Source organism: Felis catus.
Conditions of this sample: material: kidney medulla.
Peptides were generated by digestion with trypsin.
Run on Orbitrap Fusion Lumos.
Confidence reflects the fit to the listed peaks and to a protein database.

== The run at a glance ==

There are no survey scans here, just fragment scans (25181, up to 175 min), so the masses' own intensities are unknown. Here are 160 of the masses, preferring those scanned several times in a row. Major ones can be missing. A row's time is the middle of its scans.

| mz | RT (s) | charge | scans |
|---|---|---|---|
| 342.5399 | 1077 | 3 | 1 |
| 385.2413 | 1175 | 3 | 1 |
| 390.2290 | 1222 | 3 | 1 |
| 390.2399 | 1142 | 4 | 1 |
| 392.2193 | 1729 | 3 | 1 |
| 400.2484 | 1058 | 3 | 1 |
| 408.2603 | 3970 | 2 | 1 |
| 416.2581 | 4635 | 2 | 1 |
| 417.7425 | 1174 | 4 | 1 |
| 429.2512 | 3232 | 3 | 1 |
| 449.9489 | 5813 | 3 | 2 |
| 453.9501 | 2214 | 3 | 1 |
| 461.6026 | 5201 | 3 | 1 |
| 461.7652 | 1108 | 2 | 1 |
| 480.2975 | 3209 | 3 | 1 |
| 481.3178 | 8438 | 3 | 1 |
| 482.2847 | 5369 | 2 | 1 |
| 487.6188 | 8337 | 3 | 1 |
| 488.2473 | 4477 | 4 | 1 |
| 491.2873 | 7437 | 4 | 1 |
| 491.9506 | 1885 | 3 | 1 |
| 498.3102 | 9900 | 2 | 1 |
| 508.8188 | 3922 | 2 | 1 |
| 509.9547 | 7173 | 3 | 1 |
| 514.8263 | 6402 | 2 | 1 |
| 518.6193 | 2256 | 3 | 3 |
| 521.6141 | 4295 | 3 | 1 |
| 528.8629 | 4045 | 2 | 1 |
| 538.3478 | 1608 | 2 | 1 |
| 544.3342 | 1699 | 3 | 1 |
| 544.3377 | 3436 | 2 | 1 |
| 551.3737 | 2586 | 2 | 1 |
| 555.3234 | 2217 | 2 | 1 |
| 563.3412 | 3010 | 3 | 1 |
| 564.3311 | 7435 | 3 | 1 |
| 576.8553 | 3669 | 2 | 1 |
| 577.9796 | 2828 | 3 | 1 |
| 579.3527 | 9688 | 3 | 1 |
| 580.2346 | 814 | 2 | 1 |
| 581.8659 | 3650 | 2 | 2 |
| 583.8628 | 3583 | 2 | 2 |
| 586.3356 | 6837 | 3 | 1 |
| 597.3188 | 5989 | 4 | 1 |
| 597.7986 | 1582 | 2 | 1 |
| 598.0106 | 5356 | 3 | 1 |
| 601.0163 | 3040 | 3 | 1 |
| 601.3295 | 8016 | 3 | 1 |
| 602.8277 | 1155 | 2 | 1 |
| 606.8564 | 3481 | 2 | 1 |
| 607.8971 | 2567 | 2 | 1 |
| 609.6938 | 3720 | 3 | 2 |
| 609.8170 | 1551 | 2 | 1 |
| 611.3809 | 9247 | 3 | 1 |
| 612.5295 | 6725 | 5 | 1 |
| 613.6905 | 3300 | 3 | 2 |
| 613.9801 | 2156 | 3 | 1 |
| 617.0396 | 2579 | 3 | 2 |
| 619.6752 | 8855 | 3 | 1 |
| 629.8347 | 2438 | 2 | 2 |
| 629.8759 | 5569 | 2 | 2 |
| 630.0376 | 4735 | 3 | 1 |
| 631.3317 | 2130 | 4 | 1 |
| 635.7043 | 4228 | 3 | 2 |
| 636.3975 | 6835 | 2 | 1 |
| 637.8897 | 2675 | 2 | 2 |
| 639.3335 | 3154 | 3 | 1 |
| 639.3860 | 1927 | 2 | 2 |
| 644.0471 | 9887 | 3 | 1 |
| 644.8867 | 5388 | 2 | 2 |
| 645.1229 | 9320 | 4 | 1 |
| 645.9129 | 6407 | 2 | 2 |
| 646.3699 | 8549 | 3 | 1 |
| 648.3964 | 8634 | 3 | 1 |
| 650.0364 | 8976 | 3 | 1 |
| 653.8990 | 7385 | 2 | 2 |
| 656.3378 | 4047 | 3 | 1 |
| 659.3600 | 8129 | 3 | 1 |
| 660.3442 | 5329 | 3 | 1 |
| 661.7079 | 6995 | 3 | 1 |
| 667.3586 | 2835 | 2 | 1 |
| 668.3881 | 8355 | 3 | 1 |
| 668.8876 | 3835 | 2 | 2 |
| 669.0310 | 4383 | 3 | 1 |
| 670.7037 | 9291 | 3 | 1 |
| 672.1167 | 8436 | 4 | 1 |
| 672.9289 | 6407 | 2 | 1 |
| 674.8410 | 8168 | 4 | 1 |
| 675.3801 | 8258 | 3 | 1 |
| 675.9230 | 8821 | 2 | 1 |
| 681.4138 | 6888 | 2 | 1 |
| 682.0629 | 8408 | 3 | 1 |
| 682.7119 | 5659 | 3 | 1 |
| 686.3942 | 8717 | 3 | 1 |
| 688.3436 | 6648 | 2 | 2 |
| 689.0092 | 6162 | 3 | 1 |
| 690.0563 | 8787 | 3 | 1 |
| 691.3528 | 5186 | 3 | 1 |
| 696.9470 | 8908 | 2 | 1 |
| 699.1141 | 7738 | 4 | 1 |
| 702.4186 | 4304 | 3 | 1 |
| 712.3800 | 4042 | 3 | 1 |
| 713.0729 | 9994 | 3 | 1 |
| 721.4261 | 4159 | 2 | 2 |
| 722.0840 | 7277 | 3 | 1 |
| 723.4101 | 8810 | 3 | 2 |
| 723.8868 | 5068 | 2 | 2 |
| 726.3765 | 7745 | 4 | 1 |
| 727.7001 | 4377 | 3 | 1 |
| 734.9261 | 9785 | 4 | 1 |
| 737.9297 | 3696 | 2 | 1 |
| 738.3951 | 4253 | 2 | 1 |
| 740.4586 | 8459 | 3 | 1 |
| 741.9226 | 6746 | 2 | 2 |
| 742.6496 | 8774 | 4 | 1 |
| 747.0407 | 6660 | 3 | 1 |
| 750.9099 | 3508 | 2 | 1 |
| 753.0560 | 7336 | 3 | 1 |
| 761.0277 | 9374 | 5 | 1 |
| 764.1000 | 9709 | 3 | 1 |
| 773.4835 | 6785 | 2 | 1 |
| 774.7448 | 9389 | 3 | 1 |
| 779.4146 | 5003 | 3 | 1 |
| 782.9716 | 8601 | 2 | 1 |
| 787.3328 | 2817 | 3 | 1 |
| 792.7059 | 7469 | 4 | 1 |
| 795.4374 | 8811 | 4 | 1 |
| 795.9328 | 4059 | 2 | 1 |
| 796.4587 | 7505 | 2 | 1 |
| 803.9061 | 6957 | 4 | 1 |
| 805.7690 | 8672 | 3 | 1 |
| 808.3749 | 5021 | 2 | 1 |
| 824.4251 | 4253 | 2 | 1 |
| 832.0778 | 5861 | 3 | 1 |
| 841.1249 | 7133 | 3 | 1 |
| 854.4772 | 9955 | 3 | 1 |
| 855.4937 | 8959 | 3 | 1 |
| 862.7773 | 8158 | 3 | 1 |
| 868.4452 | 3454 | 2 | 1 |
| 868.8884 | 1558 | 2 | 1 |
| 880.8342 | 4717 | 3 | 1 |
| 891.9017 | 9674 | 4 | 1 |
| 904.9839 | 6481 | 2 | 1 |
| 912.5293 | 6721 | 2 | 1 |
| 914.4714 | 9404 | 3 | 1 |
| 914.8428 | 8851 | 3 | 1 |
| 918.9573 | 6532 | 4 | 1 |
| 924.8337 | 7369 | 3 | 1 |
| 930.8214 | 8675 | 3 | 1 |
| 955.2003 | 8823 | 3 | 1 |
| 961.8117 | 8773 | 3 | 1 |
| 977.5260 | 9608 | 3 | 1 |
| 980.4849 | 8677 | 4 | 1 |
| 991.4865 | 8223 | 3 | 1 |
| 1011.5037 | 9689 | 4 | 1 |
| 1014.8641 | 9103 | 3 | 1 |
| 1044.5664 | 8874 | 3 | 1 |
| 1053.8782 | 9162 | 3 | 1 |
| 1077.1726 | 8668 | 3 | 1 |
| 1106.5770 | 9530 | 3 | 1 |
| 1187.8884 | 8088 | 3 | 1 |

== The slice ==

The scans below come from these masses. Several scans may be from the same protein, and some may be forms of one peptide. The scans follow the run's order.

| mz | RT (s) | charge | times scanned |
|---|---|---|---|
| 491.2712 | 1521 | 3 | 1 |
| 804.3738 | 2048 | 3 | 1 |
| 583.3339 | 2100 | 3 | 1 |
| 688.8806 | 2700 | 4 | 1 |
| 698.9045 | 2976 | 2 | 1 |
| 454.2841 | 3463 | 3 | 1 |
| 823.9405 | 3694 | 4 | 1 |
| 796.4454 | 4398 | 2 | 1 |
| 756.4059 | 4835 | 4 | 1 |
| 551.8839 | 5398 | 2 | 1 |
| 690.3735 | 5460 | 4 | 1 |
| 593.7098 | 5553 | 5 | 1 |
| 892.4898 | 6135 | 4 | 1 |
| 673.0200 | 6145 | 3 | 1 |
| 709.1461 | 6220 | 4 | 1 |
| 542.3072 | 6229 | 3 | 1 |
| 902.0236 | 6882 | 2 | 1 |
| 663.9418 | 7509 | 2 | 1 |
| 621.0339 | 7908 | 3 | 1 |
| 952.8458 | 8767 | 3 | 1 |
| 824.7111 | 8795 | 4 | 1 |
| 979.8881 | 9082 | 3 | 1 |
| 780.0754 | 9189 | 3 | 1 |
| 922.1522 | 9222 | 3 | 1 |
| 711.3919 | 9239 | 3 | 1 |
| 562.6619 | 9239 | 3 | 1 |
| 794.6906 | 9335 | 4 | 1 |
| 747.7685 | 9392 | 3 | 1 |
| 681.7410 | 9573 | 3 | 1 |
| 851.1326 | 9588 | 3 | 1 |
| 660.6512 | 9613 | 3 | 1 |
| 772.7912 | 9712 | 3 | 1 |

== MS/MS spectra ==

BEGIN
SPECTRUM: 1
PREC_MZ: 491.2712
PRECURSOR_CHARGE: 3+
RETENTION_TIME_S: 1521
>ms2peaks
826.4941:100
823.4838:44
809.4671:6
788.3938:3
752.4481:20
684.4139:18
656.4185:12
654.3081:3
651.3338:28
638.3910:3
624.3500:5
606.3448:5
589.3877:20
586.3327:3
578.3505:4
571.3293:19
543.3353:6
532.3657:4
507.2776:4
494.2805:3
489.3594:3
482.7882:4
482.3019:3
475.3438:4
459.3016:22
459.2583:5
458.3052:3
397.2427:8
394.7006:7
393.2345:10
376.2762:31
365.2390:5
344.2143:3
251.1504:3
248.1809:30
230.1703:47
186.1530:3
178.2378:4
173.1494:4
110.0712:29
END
Putative peptide: unassigned

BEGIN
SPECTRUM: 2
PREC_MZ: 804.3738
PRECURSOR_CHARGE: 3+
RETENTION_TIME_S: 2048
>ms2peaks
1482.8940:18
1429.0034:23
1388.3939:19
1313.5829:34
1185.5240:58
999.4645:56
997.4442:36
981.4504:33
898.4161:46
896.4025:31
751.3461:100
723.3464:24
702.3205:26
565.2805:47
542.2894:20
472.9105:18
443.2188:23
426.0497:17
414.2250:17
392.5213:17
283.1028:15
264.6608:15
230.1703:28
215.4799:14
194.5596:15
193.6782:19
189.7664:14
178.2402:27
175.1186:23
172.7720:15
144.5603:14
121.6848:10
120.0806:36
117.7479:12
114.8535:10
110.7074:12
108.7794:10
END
Putative peptide: (tmt)-YGDGEFTVQSTTGHC(cam)VHMR
Assignment confidence: very high, 99%
Other possibilities: -
Source protein: RRM domain-containing protein (HNRNPF, A0ABI7WIR5)
Fragment annotation:
- 120.0806: F immonium
- 175.1186: y1+
- 230.1703: cleaved tag
- 443.2188: y3+
- 542.2894: y4+
- 565.2805: b3+
- 702.3205: y5+
- 751.3461: b5+
- 896.4025: y7+
- 898.4161: b6+
- 997.4442: y8+
- 999.4645: b7+
- 1185.5240: y10+
- 1313.5829: y11+

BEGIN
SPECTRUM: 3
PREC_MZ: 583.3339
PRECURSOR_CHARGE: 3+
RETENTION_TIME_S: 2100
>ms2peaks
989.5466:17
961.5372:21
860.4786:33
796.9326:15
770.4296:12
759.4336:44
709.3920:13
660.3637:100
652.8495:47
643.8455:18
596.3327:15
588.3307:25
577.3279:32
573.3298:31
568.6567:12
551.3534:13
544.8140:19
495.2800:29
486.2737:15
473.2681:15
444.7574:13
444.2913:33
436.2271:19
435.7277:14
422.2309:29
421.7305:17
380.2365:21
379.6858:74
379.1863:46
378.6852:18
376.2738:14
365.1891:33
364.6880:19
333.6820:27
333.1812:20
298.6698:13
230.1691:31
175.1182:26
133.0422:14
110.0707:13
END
Putative peptide: (tmt)-RVGSSATTVSEIVGR
Assignment confidence: very high, 99%
Other possibilities: -
Source protein: Long-chain-fatty-acid--CoA ligase ACSBG1 (ACSBG1, A0ABI7Z3X1)
Fragment annotation:
- 175.1182: y1+
- 230.1691: cleaved tag
- 422.2309: y8-NH3++
- 444.2913: y4+
- 444.7574: b7++
- 486.2737: b8-H2O++
- 495.2800: b8++
- 544.8140: b9++
- 573.3298: y5+
- 577.3279: precursor-H2O+++
- 588.3307: b10++
- 643.8455: b11-H2O++
- 652.8495: b11++
- 660.3637: y6+
- 709.3920: b12++
- 759.4336: y7+
- 770.4296: b6-NH3+
- 860.4786: y8+
- 989.5466: b8+

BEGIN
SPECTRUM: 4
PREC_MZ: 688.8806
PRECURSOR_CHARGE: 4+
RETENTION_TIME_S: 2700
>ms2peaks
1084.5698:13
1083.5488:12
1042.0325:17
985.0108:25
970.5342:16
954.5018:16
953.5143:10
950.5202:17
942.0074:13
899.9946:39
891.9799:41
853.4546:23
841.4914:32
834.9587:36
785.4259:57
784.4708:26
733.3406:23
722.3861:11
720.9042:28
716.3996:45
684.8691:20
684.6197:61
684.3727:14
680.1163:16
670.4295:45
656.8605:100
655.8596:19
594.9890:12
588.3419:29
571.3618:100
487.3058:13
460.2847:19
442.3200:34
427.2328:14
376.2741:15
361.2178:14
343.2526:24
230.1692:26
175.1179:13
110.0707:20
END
Putative peptide: (tmt)-LVEVNGENVEK(tmt)ETHQQVVSR
Assignment confidence: very high, 99%
Other possibilities: -
Source protein: Na(+)/H(+) exchange regulatory cofactor NHE-RF (SLC9A3R1, A0ABI8AF27)
Fragment annotation:
- 110.0707: H immonium
- 175.1179: y1+
- 230.1692: cleaved tag
- 343.2526: b1+
- 361.2178: y3+
- 427.2328: y7++
- 442.3200: b2+
- 460.2847: y4+
- 487.3058: int. EK(tmt)
- 571.3618: b3+
- 588.3419: y5+
- 594.9890: y13+++
- 670.4295: b4+
- 684.3727: precursor-H2O++++
- 684.6197: precursor-NH3++++
- 684.8691: precursor-NH3++++ M+1
- 716.3996: y6+
- 720.9042: y10++
- 722.3861: b15+++
- 784.4708: b5+
- 785.4259: y11++
- 834.9587: y12++
- 841.4914: b6+
- 853.4546: y7+
- 891.9799: y13++
- 899.9946: b12++
- 942.0074: b13-NH3++
- 950.5202: b13++
- 953.5143: b7-NH3+
- 954.5018: y8+
- 970.5342: b7+
- 985.0108: y15++
- 1042.0325: y16++
- 1083.5488: y9+
- 1084.5698: b8+

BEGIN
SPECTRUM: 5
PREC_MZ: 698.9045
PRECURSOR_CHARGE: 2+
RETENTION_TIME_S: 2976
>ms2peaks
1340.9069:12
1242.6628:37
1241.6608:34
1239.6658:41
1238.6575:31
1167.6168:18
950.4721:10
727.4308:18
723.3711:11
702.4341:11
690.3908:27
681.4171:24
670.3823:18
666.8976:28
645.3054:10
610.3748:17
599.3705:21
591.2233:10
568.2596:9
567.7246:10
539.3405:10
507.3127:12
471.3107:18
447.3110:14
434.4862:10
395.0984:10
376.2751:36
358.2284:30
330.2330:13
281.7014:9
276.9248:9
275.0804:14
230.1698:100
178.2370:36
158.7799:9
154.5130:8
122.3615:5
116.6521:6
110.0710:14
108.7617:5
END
Putative peptide: (tmt)-QIQQYMK(tmt)
Assignment confidence: very high, 99%
Other possibilities: -
Source protein: Heat shock 70 kDa protein 4 (HSPA4, A0ABI7ZTF3)
Fragment annotation:
- 230.1698: cleaved tag
- 330.2330: a1+
- 358.2284: b1+
- 376.2751: y1+
- 471.3107: b2+
- 507.3127: y2+
- 599.3705: b3+
- 670.3823: y3+
- 690.3908: precursor-NH3++
- 727.4308: b4+

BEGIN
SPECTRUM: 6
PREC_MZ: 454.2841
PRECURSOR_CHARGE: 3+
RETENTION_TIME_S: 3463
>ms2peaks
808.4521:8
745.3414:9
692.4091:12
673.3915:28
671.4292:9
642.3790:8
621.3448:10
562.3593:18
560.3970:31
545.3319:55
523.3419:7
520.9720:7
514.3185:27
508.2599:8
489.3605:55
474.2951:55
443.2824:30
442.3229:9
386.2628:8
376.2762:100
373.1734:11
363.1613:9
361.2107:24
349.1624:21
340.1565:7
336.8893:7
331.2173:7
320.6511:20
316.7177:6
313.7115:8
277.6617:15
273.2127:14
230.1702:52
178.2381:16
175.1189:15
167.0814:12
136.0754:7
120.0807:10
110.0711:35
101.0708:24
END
Putative peptide: (tmt)-MLAQQAIK(tmt)
Assignment confidence: very high, 99%
Other possibilities: -
Source protein: Dolichyl-diphosphooligosaccharide--protein glycosyltransferase subunit 2 (RPN2, A0ABI8AH34)
Fragment annotation:
- 101.0708: Q immonium
- 230.1702: cleaved tag
- 361.2107: b1+
- 376.2762: y1+
- 474.2951: b2+
- 489.3605: y2+
- 545.3319: b3+
- 560.3970: y3+
- 671.4292: y4-NH3+
- 673.3915: b4+

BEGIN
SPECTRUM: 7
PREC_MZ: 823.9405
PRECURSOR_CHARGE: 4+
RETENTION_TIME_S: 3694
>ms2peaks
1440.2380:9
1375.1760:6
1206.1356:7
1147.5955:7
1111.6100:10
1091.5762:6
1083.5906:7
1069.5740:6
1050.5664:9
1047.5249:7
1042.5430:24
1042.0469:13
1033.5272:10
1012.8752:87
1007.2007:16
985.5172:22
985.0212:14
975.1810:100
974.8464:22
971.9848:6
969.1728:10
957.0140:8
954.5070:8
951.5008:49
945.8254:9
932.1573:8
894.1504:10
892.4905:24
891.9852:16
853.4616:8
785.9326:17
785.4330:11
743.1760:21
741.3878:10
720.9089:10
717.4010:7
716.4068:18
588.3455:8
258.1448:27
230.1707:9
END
Relative to scan 4, the neutral mass is about 540.24 Da heavier. The peaks in common include that scan's y6+, y7+, y8+, y10++, y11++, y13++, y15++ and y16++. Shifted by that mass: scan 4's b3+ to 1111.6100 (b11+ here).
Putative peptide: SGLLAGDRLVEVNGENVEK(tmt)ETHQQVVSR
Assignment confidence: high, 90%
Other possibilities: -
Source protein: Na(+)/H(+) exchange regulatory cofactor NHE-RF (SLC9A3R1, A0ABI8AF27)
Fragment annotation:
- 230.1707: cleaved tag
- 258.1448: b3+
- 588.3455: y5+
- 716.4068: y6+
- 717.4010: int. EK(tmt)ET
- 720.9089: y10++
- 785.4330: y11++
- 785.9326: y11++ M+1
- 853.4616: y7+
- 891.9852: y13++
- 892.4905: y13++ M+1
- 932.1573: y22+++
- 954.5070: y8+
- 974.8464: y24+++
- 985.0212: y15++
- 985.5172: y15++ M+1
- 1033.5272: y16-NH3++
- 1042.0469: y16++
- 1042.5430: y16++ M+1
- 1091.5762: y17++
- 1111.6100: b11+
- 1147.5955: y18-NH3++

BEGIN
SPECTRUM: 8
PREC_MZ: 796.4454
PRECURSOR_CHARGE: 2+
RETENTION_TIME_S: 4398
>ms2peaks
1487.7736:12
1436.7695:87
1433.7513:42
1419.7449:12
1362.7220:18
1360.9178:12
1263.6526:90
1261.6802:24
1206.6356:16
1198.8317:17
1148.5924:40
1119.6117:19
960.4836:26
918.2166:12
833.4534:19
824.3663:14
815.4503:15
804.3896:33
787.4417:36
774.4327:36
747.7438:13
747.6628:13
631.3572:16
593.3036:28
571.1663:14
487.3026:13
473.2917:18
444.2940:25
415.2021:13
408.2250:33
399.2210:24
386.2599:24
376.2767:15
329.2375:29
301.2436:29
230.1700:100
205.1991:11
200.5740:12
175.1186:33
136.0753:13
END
Compared with scan 3, the neutral mass is about 156.10 Da lighter. Shared peaks include scan 3's y1+ and y4+. Moved by the same mass: scan 3's b8+ to 833.4534 (b7+ here).
Putative peptide: (tmt)-VGSSATTVSEIVGR
Assignment confidence: very high, 99%
Other possibilities: -
Source protein: Long-chain-fatty-acid--CoA ligase ACSBG1 (ACSBG1, A0ABI7Z3X1)
Fragment annotation:
- 175.1186: y1+
- 230.1700: cleaved tag
- 301.2436: a1+
- 329.2375: b1+
- 386.2599: b2+
- 399.2210: int. EIVG
- 444.2940: y4+
- 473.2917: b3+
- 631.3572: b5+
- 787.4417: precursor-H2O++
- 815.4503: b7-H2O+
- 833.4534: b7+
- 1119.6117: y11+
- 1148.5924: b10+
- 1206.6356: y12+
- 1261.6802: b11+
- 1263.6526: y13+

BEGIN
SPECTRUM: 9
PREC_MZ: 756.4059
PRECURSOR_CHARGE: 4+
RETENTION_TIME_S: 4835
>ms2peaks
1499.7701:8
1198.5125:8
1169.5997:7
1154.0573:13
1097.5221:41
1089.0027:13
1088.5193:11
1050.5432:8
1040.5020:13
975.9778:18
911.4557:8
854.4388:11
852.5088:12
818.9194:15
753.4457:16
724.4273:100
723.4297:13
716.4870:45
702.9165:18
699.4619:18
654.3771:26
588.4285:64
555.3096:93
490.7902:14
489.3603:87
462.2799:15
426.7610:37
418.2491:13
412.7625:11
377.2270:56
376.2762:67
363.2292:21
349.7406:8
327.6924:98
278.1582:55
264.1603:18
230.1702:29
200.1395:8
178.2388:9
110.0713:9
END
Putative peptide: (tmt)-TSHVVVAGEFDQHANEENIQVLK(tmt)
Assignment confidence: very high, 99%
Other possibilities: -
Source protein: Peptidase S1 domain-containing protein (A0ABI7W2D1)
Fragment annotation:
- 110.0713: H immonium
- 230.1702: cleaved tag
- 278.1582: b3++
- 327.6924: b4++
- 376.2762: y1+
- 377.2270: b5++
- 418.2491: b2+
- 426.7610: b6++
- 462.2799: b7++
- 489.3603: y2+
- 490.7902: b8++
- 555.3096: b3+
- 588.4285: y3+
- 654.3771: b4+
- 699.4619: y4-NH3+
- 716.4870: y4+
- 753.4457: b5+
- 818.9194: b13++
- 852.5088: b6+
- 854.4388: b14++
- 911.4557: b15++
- 975.9778: b16++
- 1040.5020: b17++
- 1088.5193: b18-H2O++
- 1089.0027: b18-NH3++
- 1097.5221: b18++
- 1154.0573: b19++
- 1499.7701: b12+

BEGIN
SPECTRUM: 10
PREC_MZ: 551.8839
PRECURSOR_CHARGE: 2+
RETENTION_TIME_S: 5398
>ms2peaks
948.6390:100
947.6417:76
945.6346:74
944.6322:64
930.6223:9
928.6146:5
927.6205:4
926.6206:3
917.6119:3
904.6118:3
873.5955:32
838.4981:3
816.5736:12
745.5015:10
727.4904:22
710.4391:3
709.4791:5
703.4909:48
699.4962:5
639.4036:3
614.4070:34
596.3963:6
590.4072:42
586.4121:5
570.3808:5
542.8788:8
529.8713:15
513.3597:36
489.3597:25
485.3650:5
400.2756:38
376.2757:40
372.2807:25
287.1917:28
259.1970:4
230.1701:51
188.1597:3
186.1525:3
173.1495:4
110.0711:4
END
Putative peptide: unassigned

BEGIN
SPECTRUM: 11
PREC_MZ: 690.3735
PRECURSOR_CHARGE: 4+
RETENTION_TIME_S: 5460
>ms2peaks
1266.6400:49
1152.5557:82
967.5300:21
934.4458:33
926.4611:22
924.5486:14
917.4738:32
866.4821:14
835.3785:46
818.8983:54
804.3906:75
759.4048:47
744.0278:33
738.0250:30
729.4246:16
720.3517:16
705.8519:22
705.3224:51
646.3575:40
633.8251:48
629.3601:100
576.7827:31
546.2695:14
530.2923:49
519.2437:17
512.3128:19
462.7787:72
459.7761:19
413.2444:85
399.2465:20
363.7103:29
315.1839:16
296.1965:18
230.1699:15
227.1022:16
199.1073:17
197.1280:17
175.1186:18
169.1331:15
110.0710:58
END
Putative peptide: (tmt)-YHVPVVVVPEGSPSDTHEQAILR
Assignment confidence: very high, 99%
Other possibilities: -
Source protein: Dolichyl-diphosphooligosaccharide--protein glycosyltransferase subunit 2 (RPN2, A0ABI8AH34)
Fragment annotation:
- 110.0710: H immonium
- 169.1331: int. VP-CO
- 175.1186: y1+
- 197.1280: int. VP
- 199.1073: int. PE-CO
- 227.1022: int. PE
- 230.1699: cleaved tag
- 296.1965: int. VPV
- 315.1839: b3++
- 363.7103: b4++
- 413.2444: b5++
- 462.7787: b6++
- 512.3128: b7++
- 530.2923: b2+
- 546.2695: y15+++
- 576.7827: y10-NH3++
- 629.3601: b3+
- 633.8251: y11++
- 705.8519: y13++
- 729.4246: y6+
- 818.8983: y15++
- 866.4821: y7+
- 924.5486: b6+
- 967.5300: y8+
- 1152.5557: y10-NH3+
- 1266.6400: y11+

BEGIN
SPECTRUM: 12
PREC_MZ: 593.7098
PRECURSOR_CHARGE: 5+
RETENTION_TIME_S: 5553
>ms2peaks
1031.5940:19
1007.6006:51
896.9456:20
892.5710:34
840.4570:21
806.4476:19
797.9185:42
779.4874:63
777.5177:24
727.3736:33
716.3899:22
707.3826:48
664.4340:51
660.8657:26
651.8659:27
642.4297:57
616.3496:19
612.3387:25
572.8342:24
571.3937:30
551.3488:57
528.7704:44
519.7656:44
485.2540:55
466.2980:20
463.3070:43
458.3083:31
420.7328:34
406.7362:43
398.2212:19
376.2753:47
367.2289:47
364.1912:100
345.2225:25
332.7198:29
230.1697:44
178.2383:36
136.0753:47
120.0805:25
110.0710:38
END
Putative peptide: (tmt)-HVM(ox)NLESVNTYEGTHDIHALILGR
Assignment confidence: very high, 99%
Other possibilities: -
Source protein: Glutaryl-CoA dehydrogenase, mitochondrial (GCDH, A0ABI8ART4)
Fragment annotation:
- 110.0710: H immonium
- 136.0753: Y immonium
- 230.1697: cleaved tag
- 345.2225: y3+
- 364.1912: b4++
- 367.2289: b1+
- 420.7328: b5++
- 458.3083: y4+
- 466.2980: b2+
- 485.2540: b6++
- 519.7656: b7-H2O++
- 528.7704: b7++
- 571.3937: y5+
- 572.8342: y10++
- 642.4297: y6+
- 651.8659: y12++
- 707.3826: y13-H2O++
- 716.3899: y13++
- 727.3736: b4+
- 779.4874: y7+
- 797.9185: y14++
- 840.4570: b5+
- 892.5710: y8+
- 896.9456: y16-NH3++
- 1007.6006: y9+

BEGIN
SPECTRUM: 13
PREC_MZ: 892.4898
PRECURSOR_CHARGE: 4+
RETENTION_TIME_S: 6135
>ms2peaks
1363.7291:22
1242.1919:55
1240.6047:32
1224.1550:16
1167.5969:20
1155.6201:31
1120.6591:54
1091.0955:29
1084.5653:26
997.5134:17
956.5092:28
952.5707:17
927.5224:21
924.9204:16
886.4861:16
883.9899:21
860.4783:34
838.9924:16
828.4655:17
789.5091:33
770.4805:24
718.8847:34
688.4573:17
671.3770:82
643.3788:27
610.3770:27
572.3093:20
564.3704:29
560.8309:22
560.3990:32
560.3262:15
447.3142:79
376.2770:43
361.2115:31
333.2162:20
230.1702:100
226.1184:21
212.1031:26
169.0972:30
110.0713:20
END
Putative peptide: (tmt)-MPNVPSTQPAIMK(tmt)PTEEHPAYTQIAK(tmt)
Assignment confidence: very high, 99%
Other possibilities: -
Source protein: Secretory carrier-associated membrane protein (SCAMP1, A0ABI7Y9M7)
Fragment annotation:
- 110.0713: H immonium
- 169.0972: int. PA
- 212.1031: int. PN
- 226.1184: int. QP
- 230.1702: cleaved tag
- 333.2162: a1+
- 361.2115: b1+
- 376.2770: y1+
- 447.3142: y2+
- 560.3990: y3+
- 560.8309: y8++
- 572.3093: b3+
- 643.3788: a4+
- 671.3770: b4+
- 688.4573: y4+
- 770.4805: int. PAIMK(tmt)
- 789.5091: y5+
- 828.4655: y18+++
- 927.5224: b13++
- 952.5707: y6+
- 956.5092: b7+
- 1084.5653: b8+
- 1091.0955: b16++
- 1120.6591: y8+
- 1155.6201: b17++
- 1224.1550: b18++
- 1242.1919: y18++

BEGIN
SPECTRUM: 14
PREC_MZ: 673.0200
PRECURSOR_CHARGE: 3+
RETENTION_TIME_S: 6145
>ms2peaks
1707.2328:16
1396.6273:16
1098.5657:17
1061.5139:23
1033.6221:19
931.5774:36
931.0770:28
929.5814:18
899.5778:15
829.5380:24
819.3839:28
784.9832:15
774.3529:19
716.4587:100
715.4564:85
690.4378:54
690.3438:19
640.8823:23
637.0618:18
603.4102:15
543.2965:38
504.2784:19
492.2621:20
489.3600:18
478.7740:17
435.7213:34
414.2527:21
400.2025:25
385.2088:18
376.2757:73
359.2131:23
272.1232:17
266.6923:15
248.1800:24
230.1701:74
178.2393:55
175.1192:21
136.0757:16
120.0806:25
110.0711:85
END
Putative peptide: (tmt)-IFLSHEELEADSIER
Assignment confidence: very high, 99%
Other possibilities: -
Source protein: Multidrug resistance-associated protein 1 (ABCC1, A0ABI7XKL4)
Fragment annotation:
- 110.0711: H immonium
- 120.0806: F immonium
- 175.1192: y1+
- 230.1701: cleaved tag
- 414.2527: b5++
- 478.7740: b6++
- 504.2784: y4+
- 543.2965: b7++
- 603.4102: b3+
- 690.3438: y6+
- 690.4378: b4+
- 819.3839: y7+
- 1061.5139: y9+
- 1396.6273: y12-H2O+

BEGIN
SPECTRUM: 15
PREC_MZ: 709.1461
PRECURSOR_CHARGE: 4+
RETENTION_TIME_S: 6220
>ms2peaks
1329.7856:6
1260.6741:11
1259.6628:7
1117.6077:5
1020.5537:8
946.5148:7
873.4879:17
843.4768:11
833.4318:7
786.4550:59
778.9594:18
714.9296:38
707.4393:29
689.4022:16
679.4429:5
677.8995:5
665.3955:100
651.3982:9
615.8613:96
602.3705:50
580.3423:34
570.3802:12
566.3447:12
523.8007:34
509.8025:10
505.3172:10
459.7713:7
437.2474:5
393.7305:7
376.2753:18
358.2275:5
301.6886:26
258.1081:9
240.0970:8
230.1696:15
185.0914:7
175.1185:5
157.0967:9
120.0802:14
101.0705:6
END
Putative peptide: (tmt)-QVIHPNQIAVVQEQFSPSPEK(tmt)
Assignment confidence: very high, 99%
Other possibilities: -
Source protein: Citramalyl-CoA lyase (CLYBL, A0ABI7WN51)
Fragment annotation:
- 101.0705: Q immonium
- 120.0802: F immonium
- 157.0967: int. SP-CO
- 185.0914: int. SP
- 230.1696: cleaved tag
- 240.0970: int. QE-H2O
- 258.1081: int. QE
- 301.6886: y3++
- 358.2275: b1+
- 376.2753: y1+
- 393.7305: y5++
- 437.2474: y6++
- 459.7713: b6++
- 505.3172: y2+
- 523.8007: b7++
- 570.3802: b3+
- 580.3423: b8++
- 602.3705: y3+
- 615.8613: b9++
- 665.3955: b10++
- 679.4429: a4+
- 689.4022: y4+
- 707.4393: b4+
- 714.9296: b11++
- 778.9594: b12++
- 786.4550: y5+
- 843.4768: b13++
- 873.4879: y6+
- 1020.5537: y7+
- 1329.7856: b10+

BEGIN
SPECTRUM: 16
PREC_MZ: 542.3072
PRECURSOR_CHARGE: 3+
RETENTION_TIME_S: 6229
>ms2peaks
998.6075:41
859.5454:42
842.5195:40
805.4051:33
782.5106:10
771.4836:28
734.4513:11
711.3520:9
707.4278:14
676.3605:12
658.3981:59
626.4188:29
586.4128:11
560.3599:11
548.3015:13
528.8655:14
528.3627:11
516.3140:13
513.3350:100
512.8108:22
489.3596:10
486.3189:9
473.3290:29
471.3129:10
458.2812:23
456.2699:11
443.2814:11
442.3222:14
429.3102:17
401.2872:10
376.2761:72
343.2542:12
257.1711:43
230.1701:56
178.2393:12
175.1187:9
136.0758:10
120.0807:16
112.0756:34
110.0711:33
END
Putative peptide: (tmt)-GFNQEIFSPK(tmt)
Assignment confidence: very high, 99%
Other possibilities: -
Source protein: Fel d 7 allergen (E5D2Z5)
Fragment annotation:
- 120.0807: F immonium
- 230.1701: cleaved tag
- 376.2761: y1+
- 473.3290: y2+
- 548.3015: b3+
- 560.3599: y3+
- 676.3605: b4+
- 707.4278: y4+
- 805.4051: b5+

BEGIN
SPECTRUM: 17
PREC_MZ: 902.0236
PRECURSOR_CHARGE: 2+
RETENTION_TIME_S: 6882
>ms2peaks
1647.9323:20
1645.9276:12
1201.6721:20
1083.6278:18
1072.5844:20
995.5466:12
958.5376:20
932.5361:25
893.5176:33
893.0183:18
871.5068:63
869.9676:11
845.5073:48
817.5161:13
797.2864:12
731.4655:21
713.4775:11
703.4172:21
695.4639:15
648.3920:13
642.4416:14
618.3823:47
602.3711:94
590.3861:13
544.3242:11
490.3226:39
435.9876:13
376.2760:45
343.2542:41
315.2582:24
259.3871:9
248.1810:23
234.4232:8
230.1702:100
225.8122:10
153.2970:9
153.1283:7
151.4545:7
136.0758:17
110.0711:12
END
Putative peptide: (tmt)-LFQLNSPATPEK(tmt)
Assignment confidence: very high, 99%
Other possibilities: -
Source protein: Xanthine dehydrogenase/oxidase (XDH, Q9MYW6)
Fragment annotation:
- 230.1702: cleaved tag
- 315.2582: a1+
- 343.2542: b1+
- 376.2760: y1+
- 490.3226: b2+
- 590.3861: a3+
- 602.3711: y3+
- 618.3823: b3+
- 703.4172: y4+
- 731.4655: b4+
- 817.5161: a5+
- 845.5073: b5+
- 871.5068: y6+
- 893.0183: precursor-H2O++
- 893.5176: precursor-NH3++
- 932.5361: b6+
- 958.5376: y7+
- 1072.5844: y8+
- 1201.6721: b9+

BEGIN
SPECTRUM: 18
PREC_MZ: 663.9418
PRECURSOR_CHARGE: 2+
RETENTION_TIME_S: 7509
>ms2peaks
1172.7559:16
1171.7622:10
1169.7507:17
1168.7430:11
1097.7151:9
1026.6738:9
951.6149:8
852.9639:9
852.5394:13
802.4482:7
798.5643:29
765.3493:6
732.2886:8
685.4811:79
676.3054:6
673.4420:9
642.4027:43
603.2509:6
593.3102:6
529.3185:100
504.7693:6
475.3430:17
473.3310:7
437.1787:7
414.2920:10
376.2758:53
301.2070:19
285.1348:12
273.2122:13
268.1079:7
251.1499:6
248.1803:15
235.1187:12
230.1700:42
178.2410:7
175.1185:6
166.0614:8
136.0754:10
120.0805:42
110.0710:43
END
Putative peptide: (tmt)-ALDIPLVK(tmt)
Assignment confidence: very high, 99%
Other possibilities: -
Source protein: MPN domain-containing protein (PRPF8, A0ABI8AJX8)
Fragment annotation:
- 230.1700: cleaved tag
- 273.2122: a1+
- 301.2070: b1+
- 376.2758: y1+
- 414.2920: b2+
- 475.3430: y2+
- 529.3185: b3+
- 642.4027: b4+
- 685.4811: y4+
- 798.5643: y5+
- 852.5394: b6+
- 951.6149: b7+
- 1026.6738: y7+

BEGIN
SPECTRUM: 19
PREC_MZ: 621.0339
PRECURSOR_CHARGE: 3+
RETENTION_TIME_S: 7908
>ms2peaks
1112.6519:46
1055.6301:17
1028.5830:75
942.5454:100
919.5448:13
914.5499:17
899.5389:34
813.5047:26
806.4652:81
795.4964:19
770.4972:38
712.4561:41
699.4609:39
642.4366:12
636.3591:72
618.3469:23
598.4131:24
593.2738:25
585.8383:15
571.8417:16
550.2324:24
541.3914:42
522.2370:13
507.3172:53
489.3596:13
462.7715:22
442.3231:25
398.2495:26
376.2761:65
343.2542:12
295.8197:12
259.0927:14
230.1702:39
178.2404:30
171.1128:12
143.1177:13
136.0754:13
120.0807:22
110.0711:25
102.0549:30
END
Putative peptide: (tmt)-LVVGNTEIGIEMK(tmt)
Assignment confidence: very high, 99%
Other possibilities: -
Source protein: Xanthine dehydrogenase/oxidase (XDH, Q9MYW6)
Fragment annotation:
- 102.0549: E immonium
- 143.1177: int. IG-CO
- 171.1128: int. IG
- 230.1702: cleaved tag
- 343.2542: b1+
- 376.2761: y1+
- 442.3231: b2+
- 507.3172: y2+
- 541.3914: b3+
- 598.4131: b4+
- 618.3469: y3-H2O+
- 636.3591: y3+
- 712.4561: b5+
- 795.4964: b6-H2O+
- 806.4652: y5+
- 813.5047: b6+
- 914.5499: a7+
- 919.5448: y6+
- 942.5454: b7+
- 1055.6301: b8+
- 1112.6519: b9+

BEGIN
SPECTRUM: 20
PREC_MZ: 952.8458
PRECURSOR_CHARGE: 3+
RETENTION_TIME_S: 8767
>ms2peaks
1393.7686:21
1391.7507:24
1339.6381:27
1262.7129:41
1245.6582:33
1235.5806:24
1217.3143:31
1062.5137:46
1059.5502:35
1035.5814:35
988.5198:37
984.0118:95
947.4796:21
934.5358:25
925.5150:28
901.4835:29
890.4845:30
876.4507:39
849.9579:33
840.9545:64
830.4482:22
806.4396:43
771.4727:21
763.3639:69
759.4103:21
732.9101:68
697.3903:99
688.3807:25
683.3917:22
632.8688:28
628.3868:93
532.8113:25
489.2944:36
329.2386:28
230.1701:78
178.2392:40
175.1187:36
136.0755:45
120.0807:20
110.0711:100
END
Putative peptide: (tmt)-K(tmt)NFESLSEAFSVASAAAALSQNR
Assignment confidence: very high, 99%
Other possibilities: -
Source protein: Dolichyl-diphosphooligosaccharide--protein glycosyltransferase subunit 2 (RPN2, A0ABI8AH34)
Fragment annotation:
- 120.0807: F immonium
- 175.1187: y1+
- 230.1701: cleaved tag
- 489.2944: b4++
- 532.8113: b5++
- 632.8688: b7++
- 688.3807: y6+
- 697.3903: b8++
- 732.9101: b9++
- 759.4103: y7+
- 806.4396: b10++
- 830.4482: y8+
- 840.9545: b11-H2O++
- 849.9579: b11++
- 890.4845: b12-H2O++
- 901.4835: y9+
- 988.5198: y10+
- 1059.5502: y11+
- 1245.6582: y13+
- 1393.7686: b8+

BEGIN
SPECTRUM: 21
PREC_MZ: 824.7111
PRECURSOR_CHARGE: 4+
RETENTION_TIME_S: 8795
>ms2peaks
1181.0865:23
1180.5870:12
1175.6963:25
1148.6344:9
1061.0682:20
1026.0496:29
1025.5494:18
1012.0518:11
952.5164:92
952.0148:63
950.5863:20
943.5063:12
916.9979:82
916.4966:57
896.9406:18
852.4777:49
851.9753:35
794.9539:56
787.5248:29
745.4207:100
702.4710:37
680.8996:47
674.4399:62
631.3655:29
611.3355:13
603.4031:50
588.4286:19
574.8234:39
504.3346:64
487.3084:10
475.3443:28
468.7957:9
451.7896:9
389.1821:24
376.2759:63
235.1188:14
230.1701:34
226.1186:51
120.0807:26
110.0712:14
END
Putative peptide: (tmt)-SLK(tmt)DMDLVEVNEAFAPQYLAVQK(tmt)
Assignment confidence: very high, 99%
Other possibilities: -
Source protein: Acetyl-CoA acyltransferase 2 (ACAA2, A0ABI7Y556)
Fragment annotation:
- 120.0807: F immonium
- 226.1186: int. PQ
- 230.1701: cleaved tag
- 376.2759: y1+
- 389.1821: int. PQY
- 451.7896: b4++
- 487.3084: y2-NH3+
- 504.3346: y2+
- 574.8234: b6++
- 603.4031: y3+
- 631.3655: b7++
- 674.4399: y4+
- 680.8996: b8++
- 745.4207: b9++
- 787.5248: y5+
- 794.9539: b10++
- 851.9753: b11++
- 852.4777: b11++ M+1
- 916.4966: b12++
- 916.9979: b12++ M+1
- 943.5063: b13-NH3++
- 950.5863: y6+
- 952.0148: b13++
- 952.5164: b13++ M+1
- 1025.5494: b14++
- 1026.0496: b14++ M+1
- 1061.0682: b15++
- 1148.6344: b6+
- 1175.6963: y8+

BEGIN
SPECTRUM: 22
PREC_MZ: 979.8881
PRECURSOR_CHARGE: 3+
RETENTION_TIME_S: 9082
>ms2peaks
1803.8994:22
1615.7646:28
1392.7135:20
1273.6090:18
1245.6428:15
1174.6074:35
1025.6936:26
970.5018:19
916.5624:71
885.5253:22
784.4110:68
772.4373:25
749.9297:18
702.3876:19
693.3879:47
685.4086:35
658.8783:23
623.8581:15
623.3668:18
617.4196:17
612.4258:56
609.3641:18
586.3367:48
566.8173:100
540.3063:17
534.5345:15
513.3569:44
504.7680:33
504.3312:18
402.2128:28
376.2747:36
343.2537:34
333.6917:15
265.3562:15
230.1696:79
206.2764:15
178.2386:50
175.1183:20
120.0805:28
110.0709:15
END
Putative peptide: (tmt)-LVAVPHGNDIASLFELDPTTLQK(tmt) isolated at M+1
Assignment confidence: very high, 99%
Other possibilities: -
Source protein: Inositol 1,4,5-trisphosphate receptor (ITPR3, A0ABI7YNJ1)
Fragment annotation:
- 110.0709: H immonium
- 120.0805: F immonium
- 230.1696: cleaved tag
- 343.2537: b1+
- 376.2747: y1+
- 504.3312: y2+
- 513.3569: b3+
- 566.8173: b9++
- 612.4258: b4+
- 617.4196: y3+
- 623.3668: b10++
- 658.8783: b11++
- 693.3879: b12-H2O++
- 702.3876: b12++
- 749.9297: b13-H2O++
- 916.5624: y6+

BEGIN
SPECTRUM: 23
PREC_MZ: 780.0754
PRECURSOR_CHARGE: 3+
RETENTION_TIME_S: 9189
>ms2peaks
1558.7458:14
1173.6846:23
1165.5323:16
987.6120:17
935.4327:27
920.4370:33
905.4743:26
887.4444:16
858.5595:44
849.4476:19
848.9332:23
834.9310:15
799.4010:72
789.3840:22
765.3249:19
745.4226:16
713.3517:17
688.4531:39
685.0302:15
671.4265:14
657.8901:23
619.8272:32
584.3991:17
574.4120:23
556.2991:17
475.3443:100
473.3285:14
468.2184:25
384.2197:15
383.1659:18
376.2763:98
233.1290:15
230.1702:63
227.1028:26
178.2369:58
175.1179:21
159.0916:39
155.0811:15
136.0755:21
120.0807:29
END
Putative peptide: YM(ox)NSGPVVAMVWEGLNVVK(tmt)
Assignment confidence: high, 95%
Other possibilities: -
Source protein: Nucleoside diphosphate kinase (NME2, A0ABI7Y4P9)
Fragment annotation:
- 136.0755: Y immonium
- 155.0811: int. GP
- 159.0916: W immonium
- 230.1702: cleaved tag
- 376.2763: y1+
- 475.3443: y2+
- 574.4120: y3+
- 671.4265: y4-NH3+
- 688.4531: y4+
- 765.3249: b7+
- 858.5595: y6+
- 935.4327: b9+
- 987.6120: y7+
- 1165.5323: b11+
- 1173.6846: y8+

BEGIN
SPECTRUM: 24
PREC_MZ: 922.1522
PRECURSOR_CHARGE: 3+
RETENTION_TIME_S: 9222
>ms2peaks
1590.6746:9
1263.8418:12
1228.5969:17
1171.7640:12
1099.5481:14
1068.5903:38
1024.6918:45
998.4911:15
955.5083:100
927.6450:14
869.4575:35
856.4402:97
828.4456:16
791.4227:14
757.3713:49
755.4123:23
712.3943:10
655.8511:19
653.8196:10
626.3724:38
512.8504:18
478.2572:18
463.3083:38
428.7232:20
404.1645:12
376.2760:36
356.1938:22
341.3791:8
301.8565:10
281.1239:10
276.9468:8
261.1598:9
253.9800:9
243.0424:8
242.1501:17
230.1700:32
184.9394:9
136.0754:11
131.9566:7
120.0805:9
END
Putative peptide: (tmt)-SYYNVVLQNILETENEYSK(tmt)
Assignment confidence: very high, 99%
Other possibilities: -
Source protein: Rho guanine nucleotide exchange factor 7 (ARHGEF7, A0ABI7WKF2)
Fragment annotation:
- 136.0754: Y immonium
- 230.1700: cleaved tag
- 242.1501: int. LQ
- 356.1938: int. LQN
- 376.2760: y1+
- 463.3083: y2+
- 626.3724: y3+
- 755.4123: y4+
- 757.3713: b4+
- 828.4456: a5+
- 856.4402: b5+
- 869.4575: y5+
- 955.5083: b6+
- 998.4911: y6+
- 1068.5903: b7+
- 1099.5481: y7+
- 1228.5969: y8+

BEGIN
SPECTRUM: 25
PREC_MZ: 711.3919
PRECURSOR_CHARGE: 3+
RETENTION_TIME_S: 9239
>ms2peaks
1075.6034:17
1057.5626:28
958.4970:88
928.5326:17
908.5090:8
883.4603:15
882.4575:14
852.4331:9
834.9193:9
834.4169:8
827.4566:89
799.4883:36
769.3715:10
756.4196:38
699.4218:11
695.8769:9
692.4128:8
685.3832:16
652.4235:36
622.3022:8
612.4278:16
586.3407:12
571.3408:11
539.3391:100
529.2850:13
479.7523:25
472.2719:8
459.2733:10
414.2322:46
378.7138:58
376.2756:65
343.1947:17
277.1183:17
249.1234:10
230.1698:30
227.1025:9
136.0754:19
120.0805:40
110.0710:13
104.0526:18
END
Putative peptide: (tmt)-QNVNAAMVFEFLYK(tmt)
Assignment confidence: very high, 99%
Other possibilities: -
Source protein: AP-2 complex subunit mu (AP2M1, A0ABI7Z592)
Fragment annotation:
- 104.0526: M immonium
- 120.0805: F immonium
- 136.0754: Y immonium
- 230.1698: cleaved tag
- 249.1234: int. FE-CO
- 277.1183: int. FE
- 376.2756: y1+
- 472.2719: b2+
- 539.3391: y2+
- 571.3408: b3+
- 652.4235: y3+
- 685.3832: b4+
- 756.4196: b5+
- 799.4883: y4+
- 827.4566: b6+
- 928.5326: y5+
- 958.4970: b7+
- 1057.5626: b8+
- 1075.6034: y6+

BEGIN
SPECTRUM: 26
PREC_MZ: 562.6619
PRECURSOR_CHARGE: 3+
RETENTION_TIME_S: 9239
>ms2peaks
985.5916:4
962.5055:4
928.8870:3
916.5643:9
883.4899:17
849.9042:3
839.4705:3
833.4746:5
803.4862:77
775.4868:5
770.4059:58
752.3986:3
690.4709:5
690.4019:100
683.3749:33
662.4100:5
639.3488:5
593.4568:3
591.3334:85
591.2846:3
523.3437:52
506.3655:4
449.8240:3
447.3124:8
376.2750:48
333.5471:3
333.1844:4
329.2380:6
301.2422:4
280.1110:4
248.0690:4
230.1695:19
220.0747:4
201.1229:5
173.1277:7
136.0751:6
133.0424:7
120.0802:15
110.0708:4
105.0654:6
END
Putative peptide: (tmt)-VFDVIISC(cam)FK(tmt)
Assignment confidence: very high, 99%
Other possibilities: -
Source protein: Histidine--tRNA ligase, cytoplasmic (HARS1, A0ABI8AAL7)
Fragment annotation:
- 120.0802: F immonium
- 133.0424: C(cam) immonium
- 173.1277: int. IS-CO
- 201.1229: int. IS
- 220.0747: int. SC(cam)-CO
- 230.1695: cleaved tag
- 248.0690: int. SC(cam)
- 301.2422: a1+
- 329.2380: b1+
- 376.2750: y1+
- 523.3437: y2+
- 591.3334: b3+
- 662.4100: a4+
- 683.3749: y3+
- 690.4019: b4+
- 752.3986: y4-H2O+
- 770.4059: y4+
- 775.4868: a5+
- 803.4862: b5+
- 883.4899: y5+
- 916.5643: b6+
- 985.5916: b7-H2O+

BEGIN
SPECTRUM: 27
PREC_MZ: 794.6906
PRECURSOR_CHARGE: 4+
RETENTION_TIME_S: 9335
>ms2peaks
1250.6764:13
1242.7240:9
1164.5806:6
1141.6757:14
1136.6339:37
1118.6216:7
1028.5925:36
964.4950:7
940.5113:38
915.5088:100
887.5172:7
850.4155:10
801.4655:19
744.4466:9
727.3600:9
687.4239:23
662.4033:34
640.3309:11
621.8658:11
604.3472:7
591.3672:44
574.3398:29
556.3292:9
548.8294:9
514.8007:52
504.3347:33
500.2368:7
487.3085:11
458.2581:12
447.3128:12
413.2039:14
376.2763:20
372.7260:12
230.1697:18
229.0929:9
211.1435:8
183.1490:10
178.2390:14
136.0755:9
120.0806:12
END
Putative peptide: (tmt)-SVASIGGNIITASPISDLNPVFMASGAK(tmt)
Assignment confidence: very high, 99%
Other possibilities: -
Source protein: Xanthine dehydrogenase/oxidase (XDH, Q9MYW6)
Fragment annotation:
- 120.0806: F immonium
- 183.1490: int. PI-CO
- 211.1435: int. PI
- 229.0929: int. GGN
- 230.1697: cleaved tag
- 376.2763: y1+
- 413.2039: int. PISD
- 447.3128: y2+
- 487.3085: b3+
- 504.3347: y3+
- 556.3292: b4-H2O+
- 574.3398: b4+
- 591.3672: y4+
- 640.3309: int. PISDLN
- 662.4033: y5+
- 687.4239: b5+
- 744.4466: b6+
- 801.4655: b7+
- 887.5172: a8+
- 915.5088: b8+
- 940.5113: y7+
- 1028.5925: b9+
- 1118.6216: y9-H2O+
- 1136.6339: y9+
- 1141.6757: b10+
- 1242.7240: b11+
- 1250.6764: y10+

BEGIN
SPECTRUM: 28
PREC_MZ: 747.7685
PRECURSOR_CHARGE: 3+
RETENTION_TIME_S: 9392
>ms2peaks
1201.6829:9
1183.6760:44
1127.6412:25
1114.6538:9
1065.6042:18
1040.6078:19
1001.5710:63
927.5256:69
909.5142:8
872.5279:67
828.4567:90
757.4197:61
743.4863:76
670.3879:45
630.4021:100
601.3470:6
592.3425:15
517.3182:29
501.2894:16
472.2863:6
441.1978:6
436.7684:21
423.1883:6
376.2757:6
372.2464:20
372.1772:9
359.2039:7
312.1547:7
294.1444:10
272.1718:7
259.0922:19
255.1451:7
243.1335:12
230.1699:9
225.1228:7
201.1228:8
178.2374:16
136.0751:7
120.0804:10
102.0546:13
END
Putative peptide: (tmt)-SSIIIEELSLVASPTLSPR
Assignment confidence: very high, 99%
Other possibilities: -
Source protein: protein kinase C (PKN2, A0ABI7YXM7)
Fragment annotation:
- 102.0546: E immonium
- 201.1228: int. SI
- 225.1228: int. IE-H2O
- 230.1699: cleaved tag
- 243.1335: int. IE
- 255.1451: y2-NH3+
- 259.0922: int. EE
- 272.1718: y2+
- 359.2039: y3+
- 372.1772: int. IEE
- 472.2863: y4+
- 517.3182: b3+
- 630.4021: b4+
- 670.3879: y6+
- 743.4863: b5+
- 757.4197: y7+
- 828.4567: y8+
- 872.5279: b6+
- 909.5142: y9-H2O+
- 927.5256: y9+
- 1001.5710: b7+
- 1040.6078: y10+
- 1114.6538: b8+
- 1127.6412: y11+
- 1183.6760: b9-H2O+
- 1201.6829: b9+

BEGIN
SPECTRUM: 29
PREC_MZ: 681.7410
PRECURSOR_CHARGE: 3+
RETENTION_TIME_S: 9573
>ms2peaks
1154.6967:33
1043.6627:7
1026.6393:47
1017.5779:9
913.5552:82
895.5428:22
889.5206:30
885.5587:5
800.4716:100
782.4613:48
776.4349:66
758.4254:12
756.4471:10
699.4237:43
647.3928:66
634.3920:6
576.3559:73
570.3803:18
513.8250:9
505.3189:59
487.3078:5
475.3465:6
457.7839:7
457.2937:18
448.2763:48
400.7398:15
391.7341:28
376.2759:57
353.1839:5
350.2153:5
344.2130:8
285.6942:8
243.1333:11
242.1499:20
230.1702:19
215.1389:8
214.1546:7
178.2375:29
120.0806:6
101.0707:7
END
Putative peptide: (tmt)-NILETLLQIEAAEK(tmt)
Assignment confidence: very high, 99%
Other possibilities: -
Source protein: Small ribosomal subunit protein mS35 mitochondrial conserved domain-containing protein (MRPS35, A0ABI7XJM2)
Fragment annotation:
- 101.0707: Q immonium
- 214.1546: int. LQ-CO
- 215.1389: int. TL
- 230.1702: cleaved tag
- 242.1499: int. LQ
- 243.1333: int. LE
- 344.2130: b1+
- 376.2759: y1+
- 457.2937: b2+
- 487.3078: y2-H2O+
- 505.3189: y2+
- 570.3803: b3+
- 576.3559: y3+
- 647.3928: y4+
- 699.4237: b4+
- 758.4254: y5-H2O+
- 776.4349: y5+
- 782.4613: b5-H2O+
- 800.4716: b5+
- 885.5587: a6+
- 889.5206: y6+
- 895.5428: b6-H2O+
- 913.5552: b6+
- 1017.5779: y7+
- 1026.6393: b7+
- 1154.6967: b8+

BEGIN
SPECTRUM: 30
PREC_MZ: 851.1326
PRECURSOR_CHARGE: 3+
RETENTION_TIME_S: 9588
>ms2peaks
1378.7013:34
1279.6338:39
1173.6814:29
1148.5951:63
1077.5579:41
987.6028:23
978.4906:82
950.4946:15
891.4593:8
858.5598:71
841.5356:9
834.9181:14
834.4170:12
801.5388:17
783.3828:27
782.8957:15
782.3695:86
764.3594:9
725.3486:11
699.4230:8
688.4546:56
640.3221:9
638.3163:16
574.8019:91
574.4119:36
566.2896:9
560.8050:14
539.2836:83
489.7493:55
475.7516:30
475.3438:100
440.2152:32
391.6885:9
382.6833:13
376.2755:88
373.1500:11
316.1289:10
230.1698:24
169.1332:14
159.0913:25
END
Compared with scan 23, the neutral mass is about 213.17 Da heavier. Shared peaks include scan 23's y1+, y2+, y3+, y4+, y6+, y7+ and y8+. Shifted by that mass: scan 23's b7+ to 978.4906, b9+ to 1148.5951, b11+ to 1378.7013.
Putative peptide: (tmt)-YMNSGPVVAMVWEGLNVVK(tmt)
Assignment confidence: very high, 99%
Other possibilities: -
Source protein: Nucleoside diphosphate kinase (NME2, A0ABI7Y4P9)
Fragment annotation:
- 159.0913: W immonium
- 230.1698: cleaved tag
- 316.1289: int. WE
- 373.1500: int. WEG
- 376.2755: y1+
- 475.3438: y2+
- 574.4119: y3+
- 638.3163: b3+
- 688.4546: y4+
- 725.3486: b4+
- 764.3594: b5-H2O+
- 782.3695: b5+
- 801.5388: y5+
- 841.5356: y6-NH3+
- 858.5598: y6+
- 950.4946: a7+
- 978.4906: b7+
- 987.6028: y7+
- 1077.5579: b8+
- 1148.5951: b9+
- 1173.6814: y8+
- 1279.6338: b10+
- 1378.7013: b11+

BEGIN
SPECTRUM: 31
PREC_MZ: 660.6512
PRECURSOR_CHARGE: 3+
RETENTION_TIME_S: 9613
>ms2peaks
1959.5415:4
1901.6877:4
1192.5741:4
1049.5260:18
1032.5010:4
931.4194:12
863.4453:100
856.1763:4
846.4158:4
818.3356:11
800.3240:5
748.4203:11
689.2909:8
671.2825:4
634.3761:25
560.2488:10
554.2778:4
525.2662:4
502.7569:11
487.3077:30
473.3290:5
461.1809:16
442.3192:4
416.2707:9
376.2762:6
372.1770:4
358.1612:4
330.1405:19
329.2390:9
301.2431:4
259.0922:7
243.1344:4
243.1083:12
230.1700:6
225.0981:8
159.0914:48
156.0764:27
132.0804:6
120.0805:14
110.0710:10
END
Putative peptide: (tmt)-VSAFNDWIEEVMSSH
Assignment confidence: very high, 99%
Other possibilities: -
Source protein: Chymotrypsin like elastase 3B (LOC101094275, A0ABI8AKY1)
Fragment annotation:
- 110.0710: H immonium
- 120.0805: F immonium
- 156.0764: y1+
- 159.0914: W immonium
- 225.0981: y2-H2O+
- 230.1700: cleaved tag
- 243.1083: y2+
- 243.1344: int. IE
- 259.0922: int. EE
- 301.2431: a1+
- 329.2390: b1+
- 330.1405: y3+
- 358.1612: int. EEV
- 372.1770: int. IEE
- 416.2707: b2+
- 461.1809: y4+
- 487.3077: b3+
- 560.2488: y5+
- 634.3761: b4+
- 671.2825: y6-H2O+
- 689.2909: y6+
- 748.4203: b5+
- 800.3240: y7-H2O+
- 818.3356: y7+
- 846.4158: b6-NH3+
- 863.4453: b6+
- 931.4194: y8+
- 1032.5010: b7-NH3+
- 1049.5260: b7+

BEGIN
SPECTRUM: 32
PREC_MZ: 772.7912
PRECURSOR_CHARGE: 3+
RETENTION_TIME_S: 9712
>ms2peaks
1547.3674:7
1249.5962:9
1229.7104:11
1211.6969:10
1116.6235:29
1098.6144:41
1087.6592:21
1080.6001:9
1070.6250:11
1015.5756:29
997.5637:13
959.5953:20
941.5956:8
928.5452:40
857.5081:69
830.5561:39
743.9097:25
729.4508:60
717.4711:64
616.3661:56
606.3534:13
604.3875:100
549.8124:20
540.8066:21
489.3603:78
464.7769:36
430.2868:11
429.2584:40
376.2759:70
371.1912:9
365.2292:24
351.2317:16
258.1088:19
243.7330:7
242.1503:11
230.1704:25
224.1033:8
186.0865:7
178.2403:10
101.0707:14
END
Putative peptide: (tmt)-VTWIQASTLQELLDLK(tmt)
Assignment confidence: very high, 99%
Other possibilities: -
Source protein: Xanthine dehydrogenase/oxidase (XDH, Q9MYW6)
Fragment annotation:
- 101.0707: Q immonium
- 230.1704: cleaved tag
- 242.1503: int. IQ
- 258.1088: int. QE
- 371.1912: int. LQE
- 376.2759: y1+
- 430.2868: b2+
- 489.3603: y2+
- 604.3875: y3+
- 616.3661: b3+
- 717.4711: y4+
- 729.4508: b4+
- 830.5561: y5+
- 857.5081: b5+
- 928.5452: b6+
- 941.5956: y6-H2O+
- 959.5953: y6+
- 997.5637: b7-H2O+
- 1015.5756: b7+
- 1070.6250: y7-NH3+
- 1087.6592: y7+
- 1098.6144: b8-H2O+
- 1116.6235: b8+
- 1211.6969: b9-H2O+
- 1229.7104: b9+

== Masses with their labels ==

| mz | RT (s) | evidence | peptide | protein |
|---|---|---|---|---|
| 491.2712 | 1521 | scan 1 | no label | - |
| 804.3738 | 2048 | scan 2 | (tmt)-YGDGEFTVQSTTGHC(cam)VHMR | HNRNPF |
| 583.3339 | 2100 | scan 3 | (tmt)-RVGSSATTVSEIVGR | ACSBG1 |
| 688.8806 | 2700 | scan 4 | (tmt)-LVEVNGENVEK(tmt)ETHQQVVSR | SLC9A3R1 |
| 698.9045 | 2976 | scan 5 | (tmt)-QIQQYMK(tmt) | HSPA4 |
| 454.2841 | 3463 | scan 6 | (tmt)-MLAQQAIK(tmt) | RPN2 |
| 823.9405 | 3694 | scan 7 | SGLLAGDRLVEVNGENVEK(tmt)ETHQQVVSR | SLC9A3R1 |
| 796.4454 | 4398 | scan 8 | (tmt)-VGSSATTVSEIVGR | ACSBG1 |
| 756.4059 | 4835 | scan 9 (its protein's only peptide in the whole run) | (tmt)-TSHVVVAGEFDQHANEENIQVLK(tmt) | Peptidase S1 domain-containing protein (A0ABI7W2D1) (rests on one peptide) |
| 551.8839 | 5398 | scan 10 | no label | - |
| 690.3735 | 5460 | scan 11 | (tmt)-YHVPVVVVPEGSPSDTHEQAILR | RPN2 |
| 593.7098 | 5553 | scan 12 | (tmt)-HVM(ox)NLESVNTYEGTHDIHALILGR | GCDH |
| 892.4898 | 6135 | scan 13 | (tmt)-MPNVPSTQPAIMK(tmt)PTEEHPAYTQIAK(tmt) | SCAMP1 |
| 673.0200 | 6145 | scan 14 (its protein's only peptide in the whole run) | (tmt)-IFLSHEELEADSIER | ABCC1 (rests on one peptide) |
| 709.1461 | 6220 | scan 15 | (tmt)-QVIHPNQIAVVQEQFSPSPEK(tmt) | CLYBL |
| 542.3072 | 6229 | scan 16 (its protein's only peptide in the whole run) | (tmt)-GFNQEIFSPK(tmt) | Fel d 7 allergen (E5D2Z5) (rests on one peptide) |
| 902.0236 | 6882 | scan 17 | (tmt)-LFQLNSPATPEK(tmt) | XDH |
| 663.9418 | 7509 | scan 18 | (tmt)-ALDIPLVK(tmt) | PRPF8 |
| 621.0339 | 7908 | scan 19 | (tmt)-LVVGNTEIGIEMK(tmt) | XDH |
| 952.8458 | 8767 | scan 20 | (tmt)-K(tmt)NFESLSEAFSVASAAAALSQNR | RPN2 |
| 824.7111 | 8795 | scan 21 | (tmt)-SLK(tmt)DMDLVEVNEAFAPQYLAVQK(tmt) | ACAA2 |
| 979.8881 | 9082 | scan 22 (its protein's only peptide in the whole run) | (tmt)-LVAVPHGNDIASLFELDPTTLQK(tmt) isolated at M+1 | ITPR3 (rests on one peptide) |
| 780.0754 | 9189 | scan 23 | YM(ox)NSGPVVAMVWEGLNVVK(tmt) | NME2 |
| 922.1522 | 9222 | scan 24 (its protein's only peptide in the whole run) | (tmt)-SYYNVVLQNILETENEYSK(tmt) | ARHGEF7 (rests on one peptide) |
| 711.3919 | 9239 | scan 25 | (tmt)-QNVNAAMVFEFLYK(tmt) | AP2M1 |
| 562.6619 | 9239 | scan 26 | (tmt)-VFDVIISC(cam)FK(tmt) | HARS1 |
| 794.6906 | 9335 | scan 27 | (tmt)-SVASIGGNIITASPISDLNPVFMASGAK(tmt) | XDH |
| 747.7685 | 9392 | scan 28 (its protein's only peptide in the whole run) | (tmt)-SSIIIEELSLVASPTLSPR | PKN2 (rests on one peptide) |
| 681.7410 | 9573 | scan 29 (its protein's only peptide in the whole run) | (tmt)-NILETLLQIEAAEK(tmt) | MRPS35 (rests on one peptide) |
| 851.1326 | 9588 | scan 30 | (tmt)-YMNSGPVVAMVWEGLNVVK(tmt) | NME2 |
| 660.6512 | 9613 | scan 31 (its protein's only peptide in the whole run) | (tmt)-VSAFNDWIEEVMSSH | Chymotrypsin like elastase 3B (A0ABI8AKY1) (rests on one peptide) |
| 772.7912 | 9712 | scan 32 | (tmt)-VTWIQASTLQELLDLK(tmt) | XDH |

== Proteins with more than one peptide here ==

- Scans 3 and 8: 2 peptides of Long-chain-fatty-acid--CoA ligase ACSBG1 (ACSBG1, A0ABI7Z3X1). These scans cover residues 706-720 of its 792 residues.
- Scans 4 and 7: 2 peptides of Na(+)/H(+) exchange regulatory cofactor NHE-RF (SLC9A3R1, A0ABI8AF27). These scans cover residues 51-78 of its 366 residues.
- Scans 6, 11 and 20: 3 peptides of Dolichyl-diphosphooligosaccharide--protein glycosyltransferase subunit 2 (RPN2, A0ABI8AH34). These scans cover residues 286-331 and 662-669 of its 673 residues.
- Scans 17, 19, 27 and 32: 4 peptides of Xanthine dehydrogenase/oxidase (XDH, Q9MYW6). These scans cover residues 234-249, 257-269, 342-369 and 1292-1303 of its 1331 residues.